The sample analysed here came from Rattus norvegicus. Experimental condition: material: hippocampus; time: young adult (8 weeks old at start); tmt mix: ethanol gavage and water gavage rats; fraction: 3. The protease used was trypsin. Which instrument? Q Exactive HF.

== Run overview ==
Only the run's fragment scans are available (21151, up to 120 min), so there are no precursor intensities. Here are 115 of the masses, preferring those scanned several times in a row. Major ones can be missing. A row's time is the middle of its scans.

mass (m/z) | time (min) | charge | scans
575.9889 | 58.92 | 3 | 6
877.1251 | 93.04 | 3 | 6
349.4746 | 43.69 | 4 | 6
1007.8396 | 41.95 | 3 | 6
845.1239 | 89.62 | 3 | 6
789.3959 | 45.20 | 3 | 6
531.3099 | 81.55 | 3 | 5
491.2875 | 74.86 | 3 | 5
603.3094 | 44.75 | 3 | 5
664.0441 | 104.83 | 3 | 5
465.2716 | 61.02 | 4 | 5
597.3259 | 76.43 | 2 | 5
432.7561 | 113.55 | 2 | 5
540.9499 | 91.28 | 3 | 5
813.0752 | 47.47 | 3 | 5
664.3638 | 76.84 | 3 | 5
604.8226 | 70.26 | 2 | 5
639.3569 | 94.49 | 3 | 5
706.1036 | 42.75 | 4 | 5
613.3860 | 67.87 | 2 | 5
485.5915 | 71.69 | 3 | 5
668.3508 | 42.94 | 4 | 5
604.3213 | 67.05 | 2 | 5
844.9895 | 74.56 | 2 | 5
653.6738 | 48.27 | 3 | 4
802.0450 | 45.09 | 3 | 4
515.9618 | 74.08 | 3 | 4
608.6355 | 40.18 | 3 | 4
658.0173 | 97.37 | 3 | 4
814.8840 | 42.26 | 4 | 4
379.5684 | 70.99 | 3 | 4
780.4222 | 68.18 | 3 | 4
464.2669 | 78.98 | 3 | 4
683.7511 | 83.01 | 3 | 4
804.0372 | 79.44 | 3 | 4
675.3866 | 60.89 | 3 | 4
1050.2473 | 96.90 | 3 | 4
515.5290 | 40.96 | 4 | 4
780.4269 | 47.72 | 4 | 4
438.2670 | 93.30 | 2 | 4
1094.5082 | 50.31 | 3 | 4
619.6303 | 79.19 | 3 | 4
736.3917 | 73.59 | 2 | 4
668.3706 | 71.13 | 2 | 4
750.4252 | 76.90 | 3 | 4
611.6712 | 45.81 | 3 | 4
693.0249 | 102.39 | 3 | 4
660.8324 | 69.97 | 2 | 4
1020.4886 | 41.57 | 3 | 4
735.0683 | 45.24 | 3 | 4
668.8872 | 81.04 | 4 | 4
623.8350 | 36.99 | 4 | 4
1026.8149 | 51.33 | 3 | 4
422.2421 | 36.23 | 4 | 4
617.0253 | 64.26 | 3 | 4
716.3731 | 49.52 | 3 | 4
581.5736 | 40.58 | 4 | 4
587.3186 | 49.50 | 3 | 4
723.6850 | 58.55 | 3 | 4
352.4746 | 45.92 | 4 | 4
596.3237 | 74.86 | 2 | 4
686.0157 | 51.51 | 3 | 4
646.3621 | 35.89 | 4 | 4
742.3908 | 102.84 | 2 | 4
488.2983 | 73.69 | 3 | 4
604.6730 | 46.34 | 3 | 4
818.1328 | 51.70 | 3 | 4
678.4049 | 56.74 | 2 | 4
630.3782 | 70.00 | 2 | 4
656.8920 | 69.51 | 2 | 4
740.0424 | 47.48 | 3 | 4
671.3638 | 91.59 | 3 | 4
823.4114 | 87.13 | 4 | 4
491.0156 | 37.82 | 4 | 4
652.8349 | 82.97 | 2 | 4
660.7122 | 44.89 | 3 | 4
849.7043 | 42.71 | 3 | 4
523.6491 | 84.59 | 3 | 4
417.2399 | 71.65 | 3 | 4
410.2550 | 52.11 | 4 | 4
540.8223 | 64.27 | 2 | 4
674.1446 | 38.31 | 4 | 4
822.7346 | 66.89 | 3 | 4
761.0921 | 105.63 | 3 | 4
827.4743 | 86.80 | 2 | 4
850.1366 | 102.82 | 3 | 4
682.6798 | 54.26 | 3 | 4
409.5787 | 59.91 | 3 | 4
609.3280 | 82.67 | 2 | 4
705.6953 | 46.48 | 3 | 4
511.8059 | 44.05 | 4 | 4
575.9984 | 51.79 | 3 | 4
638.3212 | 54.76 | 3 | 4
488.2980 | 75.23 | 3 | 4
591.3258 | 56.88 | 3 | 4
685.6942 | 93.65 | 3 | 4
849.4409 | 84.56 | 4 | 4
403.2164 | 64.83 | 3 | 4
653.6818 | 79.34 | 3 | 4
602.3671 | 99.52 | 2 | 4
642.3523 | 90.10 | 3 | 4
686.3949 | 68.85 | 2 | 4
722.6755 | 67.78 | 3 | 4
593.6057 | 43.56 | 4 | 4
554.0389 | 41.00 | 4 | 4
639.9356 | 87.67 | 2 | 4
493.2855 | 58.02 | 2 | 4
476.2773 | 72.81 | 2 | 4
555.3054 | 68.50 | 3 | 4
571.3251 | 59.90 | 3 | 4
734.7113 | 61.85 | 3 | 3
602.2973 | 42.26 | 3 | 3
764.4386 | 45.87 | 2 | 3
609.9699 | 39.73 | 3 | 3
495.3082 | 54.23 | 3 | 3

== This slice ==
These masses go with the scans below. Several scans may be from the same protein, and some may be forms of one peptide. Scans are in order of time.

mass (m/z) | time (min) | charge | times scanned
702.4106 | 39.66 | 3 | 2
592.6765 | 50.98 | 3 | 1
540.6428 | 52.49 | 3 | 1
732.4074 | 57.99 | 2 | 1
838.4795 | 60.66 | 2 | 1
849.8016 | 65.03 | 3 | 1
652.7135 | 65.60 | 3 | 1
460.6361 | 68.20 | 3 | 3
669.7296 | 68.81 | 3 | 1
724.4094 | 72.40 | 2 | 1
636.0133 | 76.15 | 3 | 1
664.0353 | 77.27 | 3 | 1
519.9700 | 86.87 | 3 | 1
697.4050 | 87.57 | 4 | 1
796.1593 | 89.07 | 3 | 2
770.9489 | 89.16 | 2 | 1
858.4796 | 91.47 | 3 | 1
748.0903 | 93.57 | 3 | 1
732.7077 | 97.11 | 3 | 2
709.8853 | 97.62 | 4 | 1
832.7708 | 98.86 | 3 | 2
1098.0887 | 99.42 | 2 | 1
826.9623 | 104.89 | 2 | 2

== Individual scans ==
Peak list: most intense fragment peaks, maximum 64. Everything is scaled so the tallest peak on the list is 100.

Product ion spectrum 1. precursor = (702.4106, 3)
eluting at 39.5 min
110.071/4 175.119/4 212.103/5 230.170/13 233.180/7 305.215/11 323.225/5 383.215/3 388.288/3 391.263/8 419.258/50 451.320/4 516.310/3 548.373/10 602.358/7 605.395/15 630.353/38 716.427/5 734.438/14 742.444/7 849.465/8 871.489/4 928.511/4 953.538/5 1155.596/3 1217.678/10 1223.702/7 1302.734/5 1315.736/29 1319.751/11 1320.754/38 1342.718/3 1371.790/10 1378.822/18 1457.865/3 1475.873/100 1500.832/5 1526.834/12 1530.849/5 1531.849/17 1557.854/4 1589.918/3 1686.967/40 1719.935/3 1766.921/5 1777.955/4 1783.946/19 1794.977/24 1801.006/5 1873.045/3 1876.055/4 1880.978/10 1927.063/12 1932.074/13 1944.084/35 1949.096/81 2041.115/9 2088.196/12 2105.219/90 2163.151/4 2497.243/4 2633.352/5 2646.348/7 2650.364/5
Leading candidate: [TMTpro]-NPNPPK[TMTpro]DEGPK[TMTpro], probability 99%
Protein: ADAM metallopeptidase domain 23 (Adam23, A0A8I6AMQ9)
Annotated peaks: 451.320 (y1), 548.373 (y2), 605.395 (y3), 734.438 (y4), 849.465 (y5), 1378.822 (y7), 1475.873 (y8), 1589.918 (y9), 1686.967 (y10), 419.258 (b1), 516.310 (b2), 630.353 (b3), 1371.790 (b7), 1500.832 (b8), 1557.854 (b9), 716.427 (y4-18), 1457.865 (y8-18), 391.263 (a1), 602.358 (a3), 2105.219 (precursor), 742.444 (int(PPK[TMTpro]D)), 871.489 (int(PPK[TMTpro]DE)), 928.511 (int(PPK[TMTpro]DEG)), 953.538 (int(PNPPK[TMTpro]D)), 305.215 (intact tag)

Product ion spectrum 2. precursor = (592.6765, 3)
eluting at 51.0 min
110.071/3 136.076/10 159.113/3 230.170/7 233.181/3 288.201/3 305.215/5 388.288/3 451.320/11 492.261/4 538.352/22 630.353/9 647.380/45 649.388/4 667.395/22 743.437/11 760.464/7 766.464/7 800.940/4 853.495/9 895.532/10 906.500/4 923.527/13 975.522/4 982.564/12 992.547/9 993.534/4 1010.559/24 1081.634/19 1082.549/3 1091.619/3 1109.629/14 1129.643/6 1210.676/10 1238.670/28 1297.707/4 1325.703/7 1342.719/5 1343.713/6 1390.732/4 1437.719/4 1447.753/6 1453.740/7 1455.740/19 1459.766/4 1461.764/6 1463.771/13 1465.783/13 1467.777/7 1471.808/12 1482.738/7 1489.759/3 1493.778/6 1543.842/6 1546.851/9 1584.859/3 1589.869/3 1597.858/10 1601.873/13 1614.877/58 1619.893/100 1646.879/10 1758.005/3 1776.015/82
Leading candidate: [TMTpro]-RADLYSVESK[TMTpro], probability 99%
Protein: Omega-amidase NIT2 (Nit2, Q497B0)
Annotated peaks: 451.320 (y1), 538.352 (y2), 667.395 (y3), 766.464 (y4), 853.495 (y5), 1129.643 (y7), 647.380 (b3), 760.464 (b4), 923.527 (b5), 1010.559 (b6), 1109.629 (b7), 1238.670 (b8), 1325.703 (b9), 649.388 (y3-18), 1297.707 (y9-18), 630.353 (b3-17), 743.437 (b4-17), 906.500 (b5-17), 992.547 (b6-18), 993.534 (b6-17), 1091.619 (b7-18), 895.532 (a5), 982.564 (a6), 1081.634 (a7), 1210.676 (a8), 1776.015 (precursor), 136.076 (Imm-Y), 305.215 (intact tag)

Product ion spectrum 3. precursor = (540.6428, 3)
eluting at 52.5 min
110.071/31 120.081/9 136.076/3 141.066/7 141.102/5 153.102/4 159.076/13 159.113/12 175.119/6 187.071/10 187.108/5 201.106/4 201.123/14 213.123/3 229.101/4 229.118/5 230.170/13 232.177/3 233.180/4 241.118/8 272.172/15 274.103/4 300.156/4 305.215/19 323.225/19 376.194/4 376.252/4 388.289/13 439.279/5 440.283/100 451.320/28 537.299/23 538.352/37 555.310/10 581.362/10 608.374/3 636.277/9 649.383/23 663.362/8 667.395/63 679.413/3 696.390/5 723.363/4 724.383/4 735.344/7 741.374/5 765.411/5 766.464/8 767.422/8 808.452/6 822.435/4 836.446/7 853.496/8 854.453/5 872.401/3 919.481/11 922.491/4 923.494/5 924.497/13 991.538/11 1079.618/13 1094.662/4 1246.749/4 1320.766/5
Relative to scan 2, the neutral mass is about 156.10 Da lighter. The peaks in common include that scan's y1, y2, y3, y4 and y5. Moved by the same mass: scan 2's b5 to 767.422 (b4 here), b6 to 854.453 (b5 here).
Leading candidate: [TMTpro]-ADLYSVESK[TMTpro], probability 99%
Protein: Omega-amidase NIT2 (Nit2, Q497B0)
Annotated peaks: 451.320 (y1), 538.352 (y2), 667.395 (y3), 766.464 (y4), 853.496 (y5), 376.252 (b1), 767.422 (b4), 854.453 (b5), 649.383 (y3-18), 836.446 (b5-18), 136.076 (Imm-Y), 305.215 (intact tag)

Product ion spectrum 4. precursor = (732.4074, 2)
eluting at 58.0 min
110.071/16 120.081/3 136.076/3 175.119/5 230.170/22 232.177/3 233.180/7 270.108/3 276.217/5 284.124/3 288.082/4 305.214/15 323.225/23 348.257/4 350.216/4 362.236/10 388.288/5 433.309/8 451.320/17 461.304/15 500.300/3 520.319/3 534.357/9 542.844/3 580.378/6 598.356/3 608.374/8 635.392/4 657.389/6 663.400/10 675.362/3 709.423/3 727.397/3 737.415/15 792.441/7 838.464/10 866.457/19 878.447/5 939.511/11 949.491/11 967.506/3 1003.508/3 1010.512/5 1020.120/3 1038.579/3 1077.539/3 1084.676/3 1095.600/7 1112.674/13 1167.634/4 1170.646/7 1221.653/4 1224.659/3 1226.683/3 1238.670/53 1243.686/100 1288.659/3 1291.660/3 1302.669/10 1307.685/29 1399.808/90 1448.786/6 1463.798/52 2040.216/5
Leading candidate: [TMTpro]-GVFEEM[Oxidation]K[TMTpro], probability 90%
Protein: ADAM metallopeptidase domain 23 (Adam23, A0A8I6AMQ9)
Annotated peaks: 451.320 (y1), 598.356 (y2), 727.397 (y3), 1003.508 (y5), 362.236 (b1), 461.304 (b2), 608.374 (b3), 737.415 (b4), 866.457 (b5), 534.357 (y2-64), 663.400 (y3-64), 792.441 (y4-64), 939.511 (y5-64), 1038.579 (y6-64), 949.491 (b6-64), 433.309 (a2), 580.378 (a3), 709.423 (a4), 838.464 (a5), 1463.798 (precursor), 120.081 (Imm-F), 305.214 (intact tag)

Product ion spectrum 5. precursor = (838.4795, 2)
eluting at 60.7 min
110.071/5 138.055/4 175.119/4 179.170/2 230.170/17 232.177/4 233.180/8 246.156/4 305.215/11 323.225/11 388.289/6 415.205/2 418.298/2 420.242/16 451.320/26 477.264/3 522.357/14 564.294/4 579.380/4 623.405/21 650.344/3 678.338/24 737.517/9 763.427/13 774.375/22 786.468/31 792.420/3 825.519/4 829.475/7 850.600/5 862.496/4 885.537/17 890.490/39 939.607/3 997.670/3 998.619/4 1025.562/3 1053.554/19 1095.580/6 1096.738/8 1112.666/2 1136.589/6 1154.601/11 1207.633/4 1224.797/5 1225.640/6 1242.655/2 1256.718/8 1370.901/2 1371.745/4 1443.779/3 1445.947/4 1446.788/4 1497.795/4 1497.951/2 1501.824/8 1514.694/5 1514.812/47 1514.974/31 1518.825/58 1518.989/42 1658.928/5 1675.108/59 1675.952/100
Leading candidate: [TMTpro]-DGSNIVYTAK[TMTpro], probability 99%
Protein: DnaJ (Hsp40) homolog, subfamily B, member 4 (Dnajb4, A0A9K3Y755)
Annotated peaks: 451.320 (y1), 522.357 (y2), 623.405 (y3), 786.468 (y4), 885.537 (y5), 998.619 (y6), 1112.666 (y7), 1256.718 (y9), 420.242 (b1), 477.264 (b2), 564.294 (b3), 678.338 (b4), 890.490 (b6), 1053.554 (b7), 1154.601 (b8), 1225.640 (b9), 1136.589 (b8-18), 1207.633 (b9-18), 650.344 (a4), 862.496 (a6), 1025.562 (a7), 829.475 (precursor-18^2+), 1675.952 (precursor), 305.215 (intact tag)

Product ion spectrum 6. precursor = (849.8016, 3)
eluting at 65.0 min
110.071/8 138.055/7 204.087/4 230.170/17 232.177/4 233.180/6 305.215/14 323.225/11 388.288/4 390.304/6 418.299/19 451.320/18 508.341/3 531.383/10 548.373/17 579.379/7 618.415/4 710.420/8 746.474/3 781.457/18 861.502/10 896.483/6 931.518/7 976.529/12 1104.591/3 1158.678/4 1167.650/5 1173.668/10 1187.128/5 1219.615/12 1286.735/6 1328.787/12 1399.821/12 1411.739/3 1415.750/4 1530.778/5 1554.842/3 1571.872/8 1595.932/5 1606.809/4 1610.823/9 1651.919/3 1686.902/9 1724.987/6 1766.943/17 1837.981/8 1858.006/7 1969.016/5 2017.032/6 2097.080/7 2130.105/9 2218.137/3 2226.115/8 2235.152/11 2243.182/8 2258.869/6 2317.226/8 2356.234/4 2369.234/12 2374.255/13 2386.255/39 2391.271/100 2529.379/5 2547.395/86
Leading candidate: [TMTpro]-LLSQDDQDK[TMTpro]DAMQK[TMTpro], probability 99%
Protein: Ankyrin repeat domain 27 (Ankrd27, A0A8I5ZNY3)
Annotated peaks: 451.320 (y1), 579.379 (y2), 710.420 (y3), 781.457 (y4), 896.483 (y5), 1328.787 (y6), 1571.872 (y8), 1686.902 (y9), 2017.032 (y12), 2130.105 (y13), 418.299 (b1), 531.383 (b2), 618.415 (b3), 746.474 (b4), 861.502 (b5), 976.529 (b6), 1104.591 (b7), 1219.615 (b8), 1651.919 (b9), 1766.943 (b10), 1837.981 (b11), 1969.016 (b12), 2097.080 (b13), 1554.842 (y8-17), 390.304 (a1), 2547.395 (precursor), 305.215 (intact tag)

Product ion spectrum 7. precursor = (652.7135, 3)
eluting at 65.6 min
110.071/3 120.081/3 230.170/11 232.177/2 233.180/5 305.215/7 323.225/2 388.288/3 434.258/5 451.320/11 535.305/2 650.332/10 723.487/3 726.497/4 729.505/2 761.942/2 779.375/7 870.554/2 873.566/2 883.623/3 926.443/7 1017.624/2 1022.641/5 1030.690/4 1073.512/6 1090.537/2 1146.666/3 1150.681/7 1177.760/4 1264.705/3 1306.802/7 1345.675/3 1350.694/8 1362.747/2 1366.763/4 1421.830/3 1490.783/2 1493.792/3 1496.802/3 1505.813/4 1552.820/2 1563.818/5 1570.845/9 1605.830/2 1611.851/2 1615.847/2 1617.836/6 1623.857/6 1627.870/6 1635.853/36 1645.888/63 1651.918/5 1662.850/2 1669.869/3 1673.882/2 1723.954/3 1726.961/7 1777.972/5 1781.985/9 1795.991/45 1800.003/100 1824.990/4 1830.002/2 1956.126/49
Leading candidate: [TMTpro]-ETDEFFK[TMTpro]K[TMTpro], probability 90%
Protein: Na(+)/H(+) exchange regulatory cofactor NHE-RF1 (Nherf1, Q9JJ19)
Annotated peaks: 451.320 (y1), 883.623 (y2), 1030.690 (y3), 1177.760 (y4), 1306.802 (y5), 1421.830 (y6), 761.942 (y7^2+), 434.258 (b1), 535.305 (b2), 650.332 (b3), 779.375 (b4), 926.443 (b5), 1073.512 (b6), 1505.813 (b7), 1956.126 (precursor), 120.081 (Imm-F), 305.215 (intact tag)

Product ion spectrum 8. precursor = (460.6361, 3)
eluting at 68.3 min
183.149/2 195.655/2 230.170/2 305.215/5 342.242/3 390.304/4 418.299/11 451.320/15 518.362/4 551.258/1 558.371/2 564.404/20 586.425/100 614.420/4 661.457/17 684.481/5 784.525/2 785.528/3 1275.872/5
Leading candidate: none found

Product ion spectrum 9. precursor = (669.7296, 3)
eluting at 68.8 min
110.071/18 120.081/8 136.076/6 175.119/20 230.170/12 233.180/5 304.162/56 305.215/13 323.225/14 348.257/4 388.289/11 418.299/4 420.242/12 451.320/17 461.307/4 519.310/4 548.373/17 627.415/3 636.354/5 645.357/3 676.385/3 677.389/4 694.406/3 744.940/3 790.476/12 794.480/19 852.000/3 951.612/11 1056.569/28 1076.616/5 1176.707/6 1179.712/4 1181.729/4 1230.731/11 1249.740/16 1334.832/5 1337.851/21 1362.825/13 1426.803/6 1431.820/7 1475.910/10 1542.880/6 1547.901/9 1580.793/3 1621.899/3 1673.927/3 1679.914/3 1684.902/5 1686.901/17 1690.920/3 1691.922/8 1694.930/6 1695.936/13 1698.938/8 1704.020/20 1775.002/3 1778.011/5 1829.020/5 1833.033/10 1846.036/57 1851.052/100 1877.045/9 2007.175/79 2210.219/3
Leading candidate: [TMTpro]-DVK[TMTpro]PSNILLDER, probability 99%
Protein: Dual specificity mitogen-activated protein kinase kinase 7 (Map2k7, Q4KSH7)
Annotated peaks: 175.119 (y1), 304.162 (y2), 645.357 (y5), 1056.569 (y9), 744.940 (y10^2+), 794.480 (y11^2+), 420.242 (b1), 519.310 (b2), 951.612 (b3), 1249.740 (b6), 1362.825 (b7), 1475.910 (b8), 1704.020 (b10), 1334.832 (a7), 2007.175 (precursor), 305.215 (intact tag)

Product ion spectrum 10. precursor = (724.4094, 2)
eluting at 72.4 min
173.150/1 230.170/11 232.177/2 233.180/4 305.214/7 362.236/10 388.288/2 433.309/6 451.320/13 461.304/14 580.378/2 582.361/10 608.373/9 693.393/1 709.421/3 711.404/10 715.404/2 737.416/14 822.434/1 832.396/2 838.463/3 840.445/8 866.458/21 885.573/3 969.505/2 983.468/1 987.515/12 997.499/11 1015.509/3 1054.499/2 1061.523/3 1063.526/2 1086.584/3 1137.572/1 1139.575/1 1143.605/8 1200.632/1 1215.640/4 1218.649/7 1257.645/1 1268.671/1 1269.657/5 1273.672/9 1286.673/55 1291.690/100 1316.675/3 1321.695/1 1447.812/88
Against scan 4, the neutral mass is about 16.00 Da lighter. The peaks in common include that scan's b1, b2, b3, b4, b5 and y1. Shifted by that mass: scan 4's y2 to 582.361, y3 to 711.404, y5 to 987.515.
Leading candidate: [TMTpro]-GVFEEMK[TMTpro], probability 99%
Protein: ADAM metallopeptidase domain 23 (Adam23, A0A8I6AMQ9)
Annotated peaks: 451.320 (y1), 582.361 (y2), 711.404 (y3), 840.445 (y4), 987.515 (y5), 1086.584 (y6), 362.236 (b1), 461.304 (b2), 608.373 (b3), 737.416 (b4), 866.458 (b5), 997.499 (b6), 693.393 (y3-18), 822.434 (y4-18), 969.505 (y5-18), 433.309 (a2), 580.378 (a3), 709.421 (a4), 838.463 (a5), 715.404 (precursor-18^2+), 1447.812 (precursor), 305.214 (intact tag)

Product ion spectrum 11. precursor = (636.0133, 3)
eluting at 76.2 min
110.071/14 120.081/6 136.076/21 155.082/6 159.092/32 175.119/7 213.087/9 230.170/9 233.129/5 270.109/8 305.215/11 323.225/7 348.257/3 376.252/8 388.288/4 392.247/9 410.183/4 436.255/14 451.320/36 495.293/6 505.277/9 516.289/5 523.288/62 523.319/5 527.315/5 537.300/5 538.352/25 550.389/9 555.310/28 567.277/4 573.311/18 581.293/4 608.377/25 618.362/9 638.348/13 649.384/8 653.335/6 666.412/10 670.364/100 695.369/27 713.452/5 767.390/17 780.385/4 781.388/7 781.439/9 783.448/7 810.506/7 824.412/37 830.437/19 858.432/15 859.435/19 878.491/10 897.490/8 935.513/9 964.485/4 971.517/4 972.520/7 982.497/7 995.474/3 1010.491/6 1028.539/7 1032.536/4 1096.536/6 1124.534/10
Leading candidate: [TMTpro]-AFN[Deamidated]GYLGPDQSK[TMTpro], probability 99%
Protein: S-formylglutathione hydrolase (Esd, B0BNE5)
Annotated peaks: 451.320 (y1), 538.352 (y2), 666.412 (y3), 781.439 (y4), 878.491 (y5), 935.513 (y6), 376.252 (b1), 523.319 (b2), 638.348 (b3), 695.369 (b4), 858.432 (b5), 971.517 (b6), 1028.539 (b7), 649.384 (y3-17), 516.289 (y7-17^2+), 348.257 (a1), 830.437 (a5), 270.109 (int(GPD)), 120.081 (Imm-F), 136.076 (Imm-Y), 305.215 (intact tag)

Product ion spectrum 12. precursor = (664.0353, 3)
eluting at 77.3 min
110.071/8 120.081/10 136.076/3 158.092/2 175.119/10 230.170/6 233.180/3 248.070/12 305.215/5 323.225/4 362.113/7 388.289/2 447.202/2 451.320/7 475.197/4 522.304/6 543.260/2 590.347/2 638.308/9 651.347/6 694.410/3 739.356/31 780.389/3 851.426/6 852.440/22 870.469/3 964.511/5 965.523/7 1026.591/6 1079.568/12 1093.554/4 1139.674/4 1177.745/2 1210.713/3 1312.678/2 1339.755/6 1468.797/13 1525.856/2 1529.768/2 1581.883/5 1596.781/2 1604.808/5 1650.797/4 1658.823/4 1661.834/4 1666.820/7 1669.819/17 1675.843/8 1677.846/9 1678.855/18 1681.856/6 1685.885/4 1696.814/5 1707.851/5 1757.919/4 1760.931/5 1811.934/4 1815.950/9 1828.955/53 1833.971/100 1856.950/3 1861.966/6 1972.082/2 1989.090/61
Leading candidate: [TMTpro]-C[Carbamidomethyl]K[TMTpro]EIAEELFSR, probability 99%
Protein: AMP deaminase 2 (Ampd2, Q02356)
Annotated peaks: 175.119 (y1), 522.304 (y4), 651.347 (y5), 780.389 (y6), 851.426 (y7), 964.511 (y8), 1093.554 (y9), 1525.856 (y10), 1026.591 (b3), 1139.674 (b4), 1210.713 (b5), 1339.755 (b6), 1468.797 (b7), 1581.883 (b8), 158.092 (y1-17), 120.081 (Imm-F), 305.215 (intact tag)

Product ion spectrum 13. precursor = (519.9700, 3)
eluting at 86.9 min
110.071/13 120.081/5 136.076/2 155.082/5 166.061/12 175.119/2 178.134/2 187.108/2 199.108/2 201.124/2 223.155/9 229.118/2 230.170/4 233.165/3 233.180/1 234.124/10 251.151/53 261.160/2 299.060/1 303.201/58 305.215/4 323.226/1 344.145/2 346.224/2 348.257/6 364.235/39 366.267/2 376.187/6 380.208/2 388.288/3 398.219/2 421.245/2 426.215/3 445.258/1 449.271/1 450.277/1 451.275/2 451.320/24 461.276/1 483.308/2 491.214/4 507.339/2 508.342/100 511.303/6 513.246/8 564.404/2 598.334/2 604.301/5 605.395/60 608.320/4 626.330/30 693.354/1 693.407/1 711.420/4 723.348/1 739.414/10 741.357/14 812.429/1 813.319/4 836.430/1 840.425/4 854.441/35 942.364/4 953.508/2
Leading candidate: IHLFDIDVPGK[TMTpro], probability 99%
Protein: Omega-amidase NIT2 (Nit2, Q497B0)
Annotated peaks: 451.320 (y1), 508.342 (y2), 605.395 (y3), 303.201 (y3^2+), 251.151 (b2), 364.235 (b3), 511.303 (b4), 626.330 (b5), 739.414 (b6), 854.441 (b7), 953.508 (b8), 346.224 (b3-18), 608.320 (b5-18), 836.430 (b7-18), 223.155 (a2), 483.308 (a4), 598.334 (a5), 711.420 (a6), 155.082 (int(PG)), 201.124 (int(DI-28)), 229.118 (int(DI)), 233.165 (int(LF-28)), 261.160 (int(LF)), 344.145 (int(DID)), 376.187 (int(LFD)), 398.219 (int(HLF)), 491.214 (int(FDID)), 513.246 (int(HLFD)), 110.071 (Imm-H), 120.081 (Imm-F), 305.215 (intact tag)

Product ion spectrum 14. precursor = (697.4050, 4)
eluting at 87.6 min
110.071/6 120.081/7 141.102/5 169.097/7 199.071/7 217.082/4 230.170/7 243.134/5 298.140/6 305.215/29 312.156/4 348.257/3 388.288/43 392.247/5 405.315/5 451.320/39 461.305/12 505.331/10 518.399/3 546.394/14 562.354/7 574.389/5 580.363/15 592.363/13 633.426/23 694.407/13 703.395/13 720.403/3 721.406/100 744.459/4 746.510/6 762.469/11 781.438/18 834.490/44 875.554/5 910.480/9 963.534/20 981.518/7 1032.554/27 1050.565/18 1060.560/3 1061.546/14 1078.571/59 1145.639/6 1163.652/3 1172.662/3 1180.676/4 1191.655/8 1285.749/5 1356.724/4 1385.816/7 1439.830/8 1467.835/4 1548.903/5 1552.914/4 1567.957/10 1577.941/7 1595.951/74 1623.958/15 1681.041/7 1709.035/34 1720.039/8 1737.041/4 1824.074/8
Leading candidate: [TMTpro]-SLSELESLK[TMTpro]LPAESNEK[TMTpro], probability 99%
Protein: Oxysterol-binding protein (Osbp, D4A9D8)
Annotated peaks: 451.320 (y1), 580.363 (y2), 694.407 (y3), 781.438 (y4), 910.480 (y5), 981.518 (y6), 1078.571 (y7), 1191.655 (y8), 1623.958 (y9), 1737.041 (y10), 1824.074 (y11), 392.247 (b1), 505.331 (b2), 592.363 (b3), 721.406 (b4), 834.490 (b5), 963.534 (b6), 1050.565 (b7), 1163.652 (b8), 1595.951 (b9), 1709.035 (b10), 562.354 (y2-18), 1060.560 (y7-18), 1061.546 (y7-17), 703.395 (b4-18), 1032.554 (b7-18), 1145.639 (b8-18), 1577.941 (b9-18), 1567.957 (a9), 1681.041 (a10), 141.102 (int(PA-28)), 169.097 (int(PA)), 199.071 (int(SE-18)), 217.082 (int(SE)), 243.134 (int(EL)), 298.140 (int(PAE)), 518.399 (int(LK[TMTpro]-28)), 546.394 (int(LK[TMTpro])), 633.426 (int(SLK[TMTpro])), 746.510 (int(SLK[TMTpro]L)), 762.469 (int(ESLK[TMTpro])), 305.215 (intact tag)

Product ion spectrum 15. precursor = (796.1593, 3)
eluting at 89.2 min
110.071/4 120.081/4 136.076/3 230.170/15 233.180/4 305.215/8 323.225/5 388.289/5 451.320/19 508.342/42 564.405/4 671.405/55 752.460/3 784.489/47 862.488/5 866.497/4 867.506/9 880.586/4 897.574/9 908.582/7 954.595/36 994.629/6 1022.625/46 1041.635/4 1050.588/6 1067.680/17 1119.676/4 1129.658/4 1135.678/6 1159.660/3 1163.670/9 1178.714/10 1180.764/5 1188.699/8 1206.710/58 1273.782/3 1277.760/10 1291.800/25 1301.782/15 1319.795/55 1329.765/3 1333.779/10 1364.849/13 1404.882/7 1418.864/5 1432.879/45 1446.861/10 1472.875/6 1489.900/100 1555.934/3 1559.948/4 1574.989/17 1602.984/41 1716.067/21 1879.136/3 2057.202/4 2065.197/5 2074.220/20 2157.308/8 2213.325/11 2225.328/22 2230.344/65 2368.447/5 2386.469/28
Leading candidate: [TMTpro]-GNK[TMTpro]NPSLLGILYGK[TMTpro], probability 99%
Protein: 1-acylglycerol-3-phosphate O-acyltransferase 3 (Predicted), isoform CRA_b (Agpat3, A6JK33)
Annotated peaks: 451.320 (y1), 508.342 (y2), 671.405 (y3), 784.489 (y4), 897.574 (y5), 954.595 (y6), 1067.680 (y7), 1180.764 (y8), 1364.849 (y10), 908.582 (b3), 1022.625 (b4), 1119.676 (b5), 1206.710 (b6), 1319.795 (b7), 1432.879 (b8), 1489.900 (b9), 1602.984 (b10), 1716.067 (b11), 1879.136 (b12), 1188.699 (b6-18), 1301.782 (b7-18), 1472.875 (b9-17), 880.586 (a3), 994.629 (a4), 1178.714 (a6), 1291.800 (a7), 1404.882 (a8), 1574.989 (a10), 2386.469 (precursor), 136.076 (Imm-Y), 305.215 (intact tag)

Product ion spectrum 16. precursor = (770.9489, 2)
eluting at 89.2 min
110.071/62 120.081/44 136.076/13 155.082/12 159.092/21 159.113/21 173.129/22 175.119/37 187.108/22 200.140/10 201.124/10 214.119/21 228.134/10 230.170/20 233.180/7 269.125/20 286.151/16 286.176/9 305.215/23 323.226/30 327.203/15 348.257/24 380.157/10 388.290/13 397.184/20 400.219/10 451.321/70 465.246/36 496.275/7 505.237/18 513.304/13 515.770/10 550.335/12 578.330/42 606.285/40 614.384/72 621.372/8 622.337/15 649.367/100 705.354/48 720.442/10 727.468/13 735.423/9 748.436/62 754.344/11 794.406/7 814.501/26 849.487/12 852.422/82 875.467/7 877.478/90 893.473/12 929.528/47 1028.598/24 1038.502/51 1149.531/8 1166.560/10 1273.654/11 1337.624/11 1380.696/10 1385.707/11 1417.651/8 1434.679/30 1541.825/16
Leading candidate: SVVNLVDSIYK[TMTpro], probability 99%
Protein: ADAM metallopeptidase domain 23 (Adam23, A0A8I6AMQ9)
Annotated peaks: 451.321 (y1), 614.384 (y2), 727.468 (y3), 814.501 (y4), 929.528 (y5), 1028.598 (y6), 187.108 (b2), 286.176 (b3), 400.219 (b4), 513.304 (b5), 496.275 (b5-17), 159.113 (a2), 327.203 (int(VNL)), 136.076 (Imm-Y), 305.215 (intact tag)

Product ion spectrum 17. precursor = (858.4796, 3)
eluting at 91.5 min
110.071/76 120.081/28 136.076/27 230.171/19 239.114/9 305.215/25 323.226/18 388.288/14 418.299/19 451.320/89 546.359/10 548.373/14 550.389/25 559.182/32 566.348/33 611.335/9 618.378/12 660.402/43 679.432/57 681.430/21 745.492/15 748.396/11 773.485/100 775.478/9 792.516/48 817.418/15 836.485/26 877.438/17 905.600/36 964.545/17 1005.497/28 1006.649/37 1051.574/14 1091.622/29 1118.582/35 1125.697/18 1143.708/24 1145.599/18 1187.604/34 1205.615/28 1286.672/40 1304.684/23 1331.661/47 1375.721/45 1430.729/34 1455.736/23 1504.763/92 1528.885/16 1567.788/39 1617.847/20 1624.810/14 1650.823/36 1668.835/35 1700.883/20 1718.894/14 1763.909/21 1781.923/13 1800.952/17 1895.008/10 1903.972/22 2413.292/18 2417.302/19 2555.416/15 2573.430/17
Leading candidate: [TMTpro]-LGANLPC[Carbamidomethyl]DADVHTLILDK[TMTpro], probability 99%
Protein: Centrosomal protein of 97 kDa (Cep97, D4AC95)
Annotated peaks: 451.320 (y1), 566.348 (y2), 679.432 (y3), 792.516 (y4), 905.600 (y5), 1006.649 (y6), 1143.708 (y7), 1800.952 (y13), 418.299 (b1), 546.359 (b3), 660.402 (b4), 773.485 (b5), 1145.599 (b8), 1331.661 (b10), 1430.729 (b11), 1567.788 (b12), 1668.835 (b13), 1781.923 (b14), 1895.008 (b15), 1125.697 (y7-18), 1650.823 (b13-18), 1763.909 (b14-18), 745.492 (a5), 2573.430 (precursor), 239.114 (int(HT)), 559.182 (int(PC[Carbamidomethyl]DAD)), 110.071 (Imm-H), 305.215 (intact tag)

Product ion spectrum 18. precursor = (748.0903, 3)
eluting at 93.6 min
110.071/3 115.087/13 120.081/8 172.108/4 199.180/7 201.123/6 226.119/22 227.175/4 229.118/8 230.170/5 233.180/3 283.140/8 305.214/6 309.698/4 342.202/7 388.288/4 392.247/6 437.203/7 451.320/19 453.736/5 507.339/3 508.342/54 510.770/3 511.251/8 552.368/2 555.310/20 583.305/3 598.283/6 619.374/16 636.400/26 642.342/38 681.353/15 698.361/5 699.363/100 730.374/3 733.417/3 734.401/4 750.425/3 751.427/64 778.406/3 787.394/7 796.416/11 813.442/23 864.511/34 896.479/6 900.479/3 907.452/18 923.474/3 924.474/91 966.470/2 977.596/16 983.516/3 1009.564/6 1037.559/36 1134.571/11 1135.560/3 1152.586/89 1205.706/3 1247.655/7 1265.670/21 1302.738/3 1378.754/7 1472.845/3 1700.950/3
Leading candidate: [TMTpro]-SYSGPQIDILIDQGK[TMTpro], probability 99%
Protein: S-formylglutathione hydrolase (Esd, B0BNE5)
Annotated peaks: 451.320 (y1), 508.342 (y2), 636.400 (y3), 751.427 (y4), 864.511 (y5), 977.596 (y6), 1205.706 (y8), 392.247 (b1), 555.310 (b2), 642.342 (b3), 699.363 (b4), 796.416 (b5), 924.474 (b6), 1037.559 (b7), 1152.586 (b8), 1265.670 (b9), 1378.754 (b10), 619.374 (y3-17), 733.417 (y4-18), 734.401 (y4-17), 681.353 (b4-18), 778.406 (b5-18), 907.452 (b6-17), 1134.571 (b8-18), 1135.560 (b8-17), 1247.655 (b9-18), 896.479 (a6), 1009.564 (a7), 199.180 (int(IL-28)), 201.123 (int(ID-28)), 226.119 (int(PQ)), 227.175 (int(IL)), 229.118 (int(ID)), 283.140 (int(GPQ)), 342.202 (int(IDI)), 305.214 (intact tag)

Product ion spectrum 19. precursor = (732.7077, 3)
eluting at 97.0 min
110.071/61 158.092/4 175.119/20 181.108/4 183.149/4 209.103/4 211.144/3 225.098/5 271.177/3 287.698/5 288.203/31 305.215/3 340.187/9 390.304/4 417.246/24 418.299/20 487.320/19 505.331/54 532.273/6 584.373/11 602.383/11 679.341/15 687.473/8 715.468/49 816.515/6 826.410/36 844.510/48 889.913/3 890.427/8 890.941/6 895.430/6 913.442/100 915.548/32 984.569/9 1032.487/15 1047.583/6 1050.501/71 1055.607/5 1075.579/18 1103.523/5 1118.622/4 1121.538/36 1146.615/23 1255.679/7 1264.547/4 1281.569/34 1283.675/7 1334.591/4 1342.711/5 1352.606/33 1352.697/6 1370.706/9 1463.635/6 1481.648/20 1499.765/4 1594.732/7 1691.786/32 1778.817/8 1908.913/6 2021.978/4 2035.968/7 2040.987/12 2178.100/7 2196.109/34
Leading candidate: [TMTpro]-LSPLEAC[Carbamidomethyl]AHSFFDELR, probability 99%
Protein: Glycogen synthase kinase-3 alpha (Gsk3a, P18265)
Annotated peaks: 175.119 (y1), 288.203 (y2), 417.246 (y3), 532.273 (y4), 679.341 (y5), 826.410 (y6), 913.442 (y7), 1050.501 (y8), 1121.538 (y9), 1281.569 (y10), 1352.606 (y11), 1481.648 (y12), 1594.732 (y13), 1691.786 (y14), 1778.817 (y15), 889.913 (y15^2+), 418.299 (b1), 505.331 (b2), 602.383 (b3), 715.468 (b4), 844.510 (b5), 915.548 (b6), 1075.579 (b7), 1146.615 (b8), 1283.675 (b9), 1370.706 (b10), 1908.913 (b14), 158.092 (y1-17), 271.177 (y2-17), 895.430 (y7-18), 1032.487 (y8-18), 1103.523 (y9-18), 1264.547 (y10-17), 1334.591 (y11-18), 1463.635 (y12-18), 487.320 (b2-18), 584.373 (b3-18), 1352.697 (b10-18), 1499.765 (b11-18), 390.304 (a1), 687.473 (a4), 816.515 (a5), 1047.583 (a7), 1118.622 (a8), 1255.679 (a9), 1342.711 (a10), 2196.109 (precursor), 181.108 (int(AH-28)), 183.149 (int(PL-28)), 209.103 (int(AH)), 211.144 (int(PL)), 225.098 (int(HS)), 340.187 (int(PLE)), 110.071 (Imm-H), 305.215 (intact tag)

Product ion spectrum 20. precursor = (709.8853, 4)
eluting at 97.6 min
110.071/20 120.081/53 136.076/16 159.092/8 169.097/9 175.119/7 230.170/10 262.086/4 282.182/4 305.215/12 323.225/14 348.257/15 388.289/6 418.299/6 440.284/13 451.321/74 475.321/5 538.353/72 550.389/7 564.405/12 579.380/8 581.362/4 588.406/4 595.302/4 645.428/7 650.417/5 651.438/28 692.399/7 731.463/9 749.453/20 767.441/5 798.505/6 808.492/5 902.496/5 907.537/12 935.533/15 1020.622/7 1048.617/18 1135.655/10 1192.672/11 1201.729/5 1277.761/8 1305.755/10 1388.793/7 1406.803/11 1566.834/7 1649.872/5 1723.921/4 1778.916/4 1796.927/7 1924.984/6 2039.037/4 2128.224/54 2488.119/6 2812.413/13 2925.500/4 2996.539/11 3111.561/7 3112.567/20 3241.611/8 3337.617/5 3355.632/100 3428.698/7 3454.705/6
Leading candidate: [TMTpro]-PALYWLSGLTC[Carbamidomethyl]TEQNFISK[TMTpro], probability 99%
Protein: S-formylglutathione hydrolase (Esd, B0BNE5)
Annotated peaks: 451.321 (y1), 538.353 (y2), 651.438 (y3), 798.505 (y4), 749.453 (b4), 935.533 (b5), 1048.617 (b6), 1135.655 (b7), 1192.672 (b8), 1305.755 (b9), 1406.803 (b10), 1566.834 (b11), 1796.927 (b13), 1924.984 (b14), 2039.037 (b15), 1388.793 (b10-18), 1649.872 (b12-18), 1778.916 (b13-18), 907.537 (a5), 1020.622 (a6), 1277.761 (a9), 262.086 (int(TC[Carbamidomethyl])), 120.081 (Imm-F), 136.076 (Imm-Y), 159.092 (Imm-W), 305.215 (intact tag)

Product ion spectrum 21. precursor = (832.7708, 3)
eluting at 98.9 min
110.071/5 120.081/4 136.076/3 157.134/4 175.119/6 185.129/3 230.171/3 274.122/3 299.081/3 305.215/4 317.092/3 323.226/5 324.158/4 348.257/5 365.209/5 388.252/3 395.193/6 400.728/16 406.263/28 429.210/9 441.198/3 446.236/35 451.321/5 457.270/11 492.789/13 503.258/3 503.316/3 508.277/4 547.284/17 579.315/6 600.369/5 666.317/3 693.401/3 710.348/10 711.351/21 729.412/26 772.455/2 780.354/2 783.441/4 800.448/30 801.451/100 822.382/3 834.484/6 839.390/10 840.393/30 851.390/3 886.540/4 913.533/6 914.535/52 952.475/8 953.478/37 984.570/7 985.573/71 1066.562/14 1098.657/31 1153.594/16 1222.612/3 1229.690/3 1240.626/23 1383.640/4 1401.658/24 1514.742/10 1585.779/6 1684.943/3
Leading candidate: [TMTpro]-TPPEAIALC[Carbamidomethyl]SSLLEYTPSSR, probability 99%
Protein: Glycogen synthase kinase-3 alpha (Gsk3a, P18265)
Annotated peaks: 175.119 (y1), 446.236 (y4), 547.284 (y5), 710.348 (y6), 839.390 (y7), 952.475 (y8), 406.263 (b1), 503.316 (b2), 600.369 (b3), 729.412 (b4), 800.448 (b5), 913.533 (b6), 984.570 (b7), 429.210 (y4-17), 772.455 (a5), 324.158 (int(PPE)), 395.193 (int(PPEA)), 508.277 (int(PPEAI)), 579.315 (int(PPEAIA)), 136.076 (Imm-Y), 305.215 (intact tag)

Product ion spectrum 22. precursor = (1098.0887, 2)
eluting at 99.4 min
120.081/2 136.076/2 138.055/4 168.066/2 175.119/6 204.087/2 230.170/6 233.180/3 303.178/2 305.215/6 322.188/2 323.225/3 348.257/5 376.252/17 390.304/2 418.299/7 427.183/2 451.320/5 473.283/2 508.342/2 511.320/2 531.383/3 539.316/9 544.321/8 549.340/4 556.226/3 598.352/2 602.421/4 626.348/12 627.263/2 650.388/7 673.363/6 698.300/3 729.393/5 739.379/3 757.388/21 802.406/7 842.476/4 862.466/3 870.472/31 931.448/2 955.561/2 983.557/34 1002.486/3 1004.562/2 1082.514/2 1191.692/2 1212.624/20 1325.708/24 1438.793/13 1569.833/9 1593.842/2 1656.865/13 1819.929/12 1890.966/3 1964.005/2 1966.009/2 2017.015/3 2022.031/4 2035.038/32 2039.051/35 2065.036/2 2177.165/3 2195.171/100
Leading candidate: [TMTpro]-AYSMILLPAEEEAAVGAR, probability 99%
Protein: Capping protein regulator and myosin 1 linker 2 (Carmil2, A0A8I6AF10)
Annotated peaks: 175.119 (y1), 303.178 (y3), 473.283 (y5), 544.321 (y6), 673.363 (y7), 802.406 (y8), 931.448 (y9), 1002.486 (y10), 1212.624 (y12), 1325.708 (y13), 1438.793 (y14), 1569.833 (y15), 1656.865 (y16), 1819.929 (y17), 376.252 (b1), 539.316 (b2), 626.348 (b3), 757.388 (b4), 870.472 (b5), 983.557 (b6), 1082.514 (y11-17), 739.379 (b4-18), 348.257 (a1), 511.320 (a2), 598.352 (a3), 729.393 (a4), 842.476 (a5), 955.561 (a6), 2195.171 (precursor), 427.183 (int(PAEE)), 556.226 (int(PAEEE)), 627.263 (int(PAEEEA)), 136.076 (Imm-Y), 305.215 (intact tag)

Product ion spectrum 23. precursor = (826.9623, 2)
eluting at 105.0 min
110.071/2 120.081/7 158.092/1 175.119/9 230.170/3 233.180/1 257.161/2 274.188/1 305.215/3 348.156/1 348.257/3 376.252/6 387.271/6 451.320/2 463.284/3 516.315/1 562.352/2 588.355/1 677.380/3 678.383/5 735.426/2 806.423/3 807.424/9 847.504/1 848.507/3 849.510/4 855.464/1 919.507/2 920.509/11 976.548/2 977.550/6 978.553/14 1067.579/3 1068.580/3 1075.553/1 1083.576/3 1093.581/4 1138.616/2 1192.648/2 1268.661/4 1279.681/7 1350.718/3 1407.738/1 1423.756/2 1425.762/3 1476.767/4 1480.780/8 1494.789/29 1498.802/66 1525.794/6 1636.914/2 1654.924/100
Leading candidate: [TMTpro]-ASVDELFAEIVR, probability 90%
Protein: Ras-related protein Rap-2b (Rap2b, P61227)
Annotated peaks: 175.119 (y1), 274.188 (y2), 387.271 (y3), 516.315 (y4), 847.504 (y7), 976.548 (y8), 376.252 (b1), 463.284 (b2), 562.352 (b3), 677.380 (b4), 806.423 (b5), 919.507 (b6), 158.092 (y1-17), 257.161 (y2-17), 348.257 (a1), 120.081 (Imm-F), 305.215 (intact tag)

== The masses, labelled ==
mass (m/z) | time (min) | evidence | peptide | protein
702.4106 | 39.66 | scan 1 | [TMTpro]-NPNPPK[TMTpro]DEGPK[TMTpro] | Adam23
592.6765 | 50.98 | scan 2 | [TMTpro]-RADLYSVESK[TMTpro] | Nit2
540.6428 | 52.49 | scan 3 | [TMTpro]-ADLYSVESK[TMTpro] | Nit2
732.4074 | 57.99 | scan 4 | [TMTpro]-GVFEEM[Oxidation]K[TMTpro] | Adam23
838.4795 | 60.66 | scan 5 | [TMTpro]-DGSNIVYTAK[TMTpro] | Dnajb4
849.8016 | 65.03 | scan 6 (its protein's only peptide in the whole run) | [TMTpro]-LLSQDDQDK[TMTpro]DAMQK[TMTpro] | Ankrd27 (rests on one peptide)
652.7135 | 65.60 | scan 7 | [TMTpro]-ETDEFFK[TMTpro]K[TMTpro] | Nherf1
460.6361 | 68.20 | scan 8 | unknown | -
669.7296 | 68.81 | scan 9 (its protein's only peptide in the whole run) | [TMTpro]-DVK[TMTpro]PSNILLDER | Map2k7 (rests on one peptide)
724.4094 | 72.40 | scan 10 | [TMTpro]-GVFEEMK[TMTpro] | Adam23
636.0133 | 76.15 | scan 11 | [TMTpro]-AFN[Deamidated]GYLGPDQSK[TMTpro] | Esd
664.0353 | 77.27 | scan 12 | [TMTpro]-C[Carbamidomethyl]K[TMTpro]EIAEELFSR | Ampd2
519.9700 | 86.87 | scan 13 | IHLFDIDVPGK[TMTpro] | Nit2
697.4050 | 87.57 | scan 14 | [TMTpro]-SLSELESLK[TMTpro]LPAESNEK[TMTpro] | Osbp
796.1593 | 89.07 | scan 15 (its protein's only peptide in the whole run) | [TMTpro]-GNK[TMTpro]NPSLLGILYGK[TMTpro] | Agpat3 (rests on one peptide)
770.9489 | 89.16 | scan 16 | SVVNLVDSIYK[TMTpro] | Adam23
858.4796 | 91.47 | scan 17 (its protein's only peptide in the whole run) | [TMTpro]-LGANLPC[Carbamidomethyl]DADVHTLILDK[TMTpro] | Cep97 (rests on one peptide)
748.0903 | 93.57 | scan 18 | [TMTpro]-SYSGPQIDILIDQGK[TMTpro] | Esd
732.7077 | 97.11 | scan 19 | [TMTpro]-LSPLEAC[Carbamidomethyl]AHSFFDELR | Gsk3a
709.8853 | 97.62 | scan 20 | [TMTpro]-PALYWLSGLTC[Carbamidomethyl]TEQNFISK[TMTpro] | Esd
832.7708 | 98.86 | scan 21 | [TMTpro]-TPPEAIALC[Carbamidomethyl]SSLLEYTPSSR | Gsk3a
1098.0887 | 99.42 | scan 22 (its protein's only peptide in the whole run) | [TMTpro]-AYSMILLPAEEEAAVGAR | Carmil2 (rests on one peptide)
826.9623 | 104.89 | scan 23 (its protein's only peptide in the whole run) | [TMTpro]-ASVDELFAEIVR | Rap2b (rests on one peptide)

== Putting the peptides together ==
- Scans 1, 4, 10 and 16: 3 peptides of ADAM metallopeptidase domain 23 (Adam23, A0A8I6AMQ9). These scans cover residues 289-295, 324-334 and 772-782 of its 879 residues.
- Scans 2, 3 and 13: 3 peptides of Omega-amidase NIT2 (Nit2, Q497B0). These scans cover residues 113-123 and 265-274 of its 276 residues.
- Scans 11, 18 and 20: 3 peptides of S-formylglutathione hydrolase (Esd, B0BNE5). These scans cover residues 46-64, 187-198 and 210-224 of its 282 residues.
- Scans 19 and 21: 2 peptides of Glycogen synthase kinase-3 alpha (Gsk3a, P18265). These scans cover residues 372-407 of its 483 residues.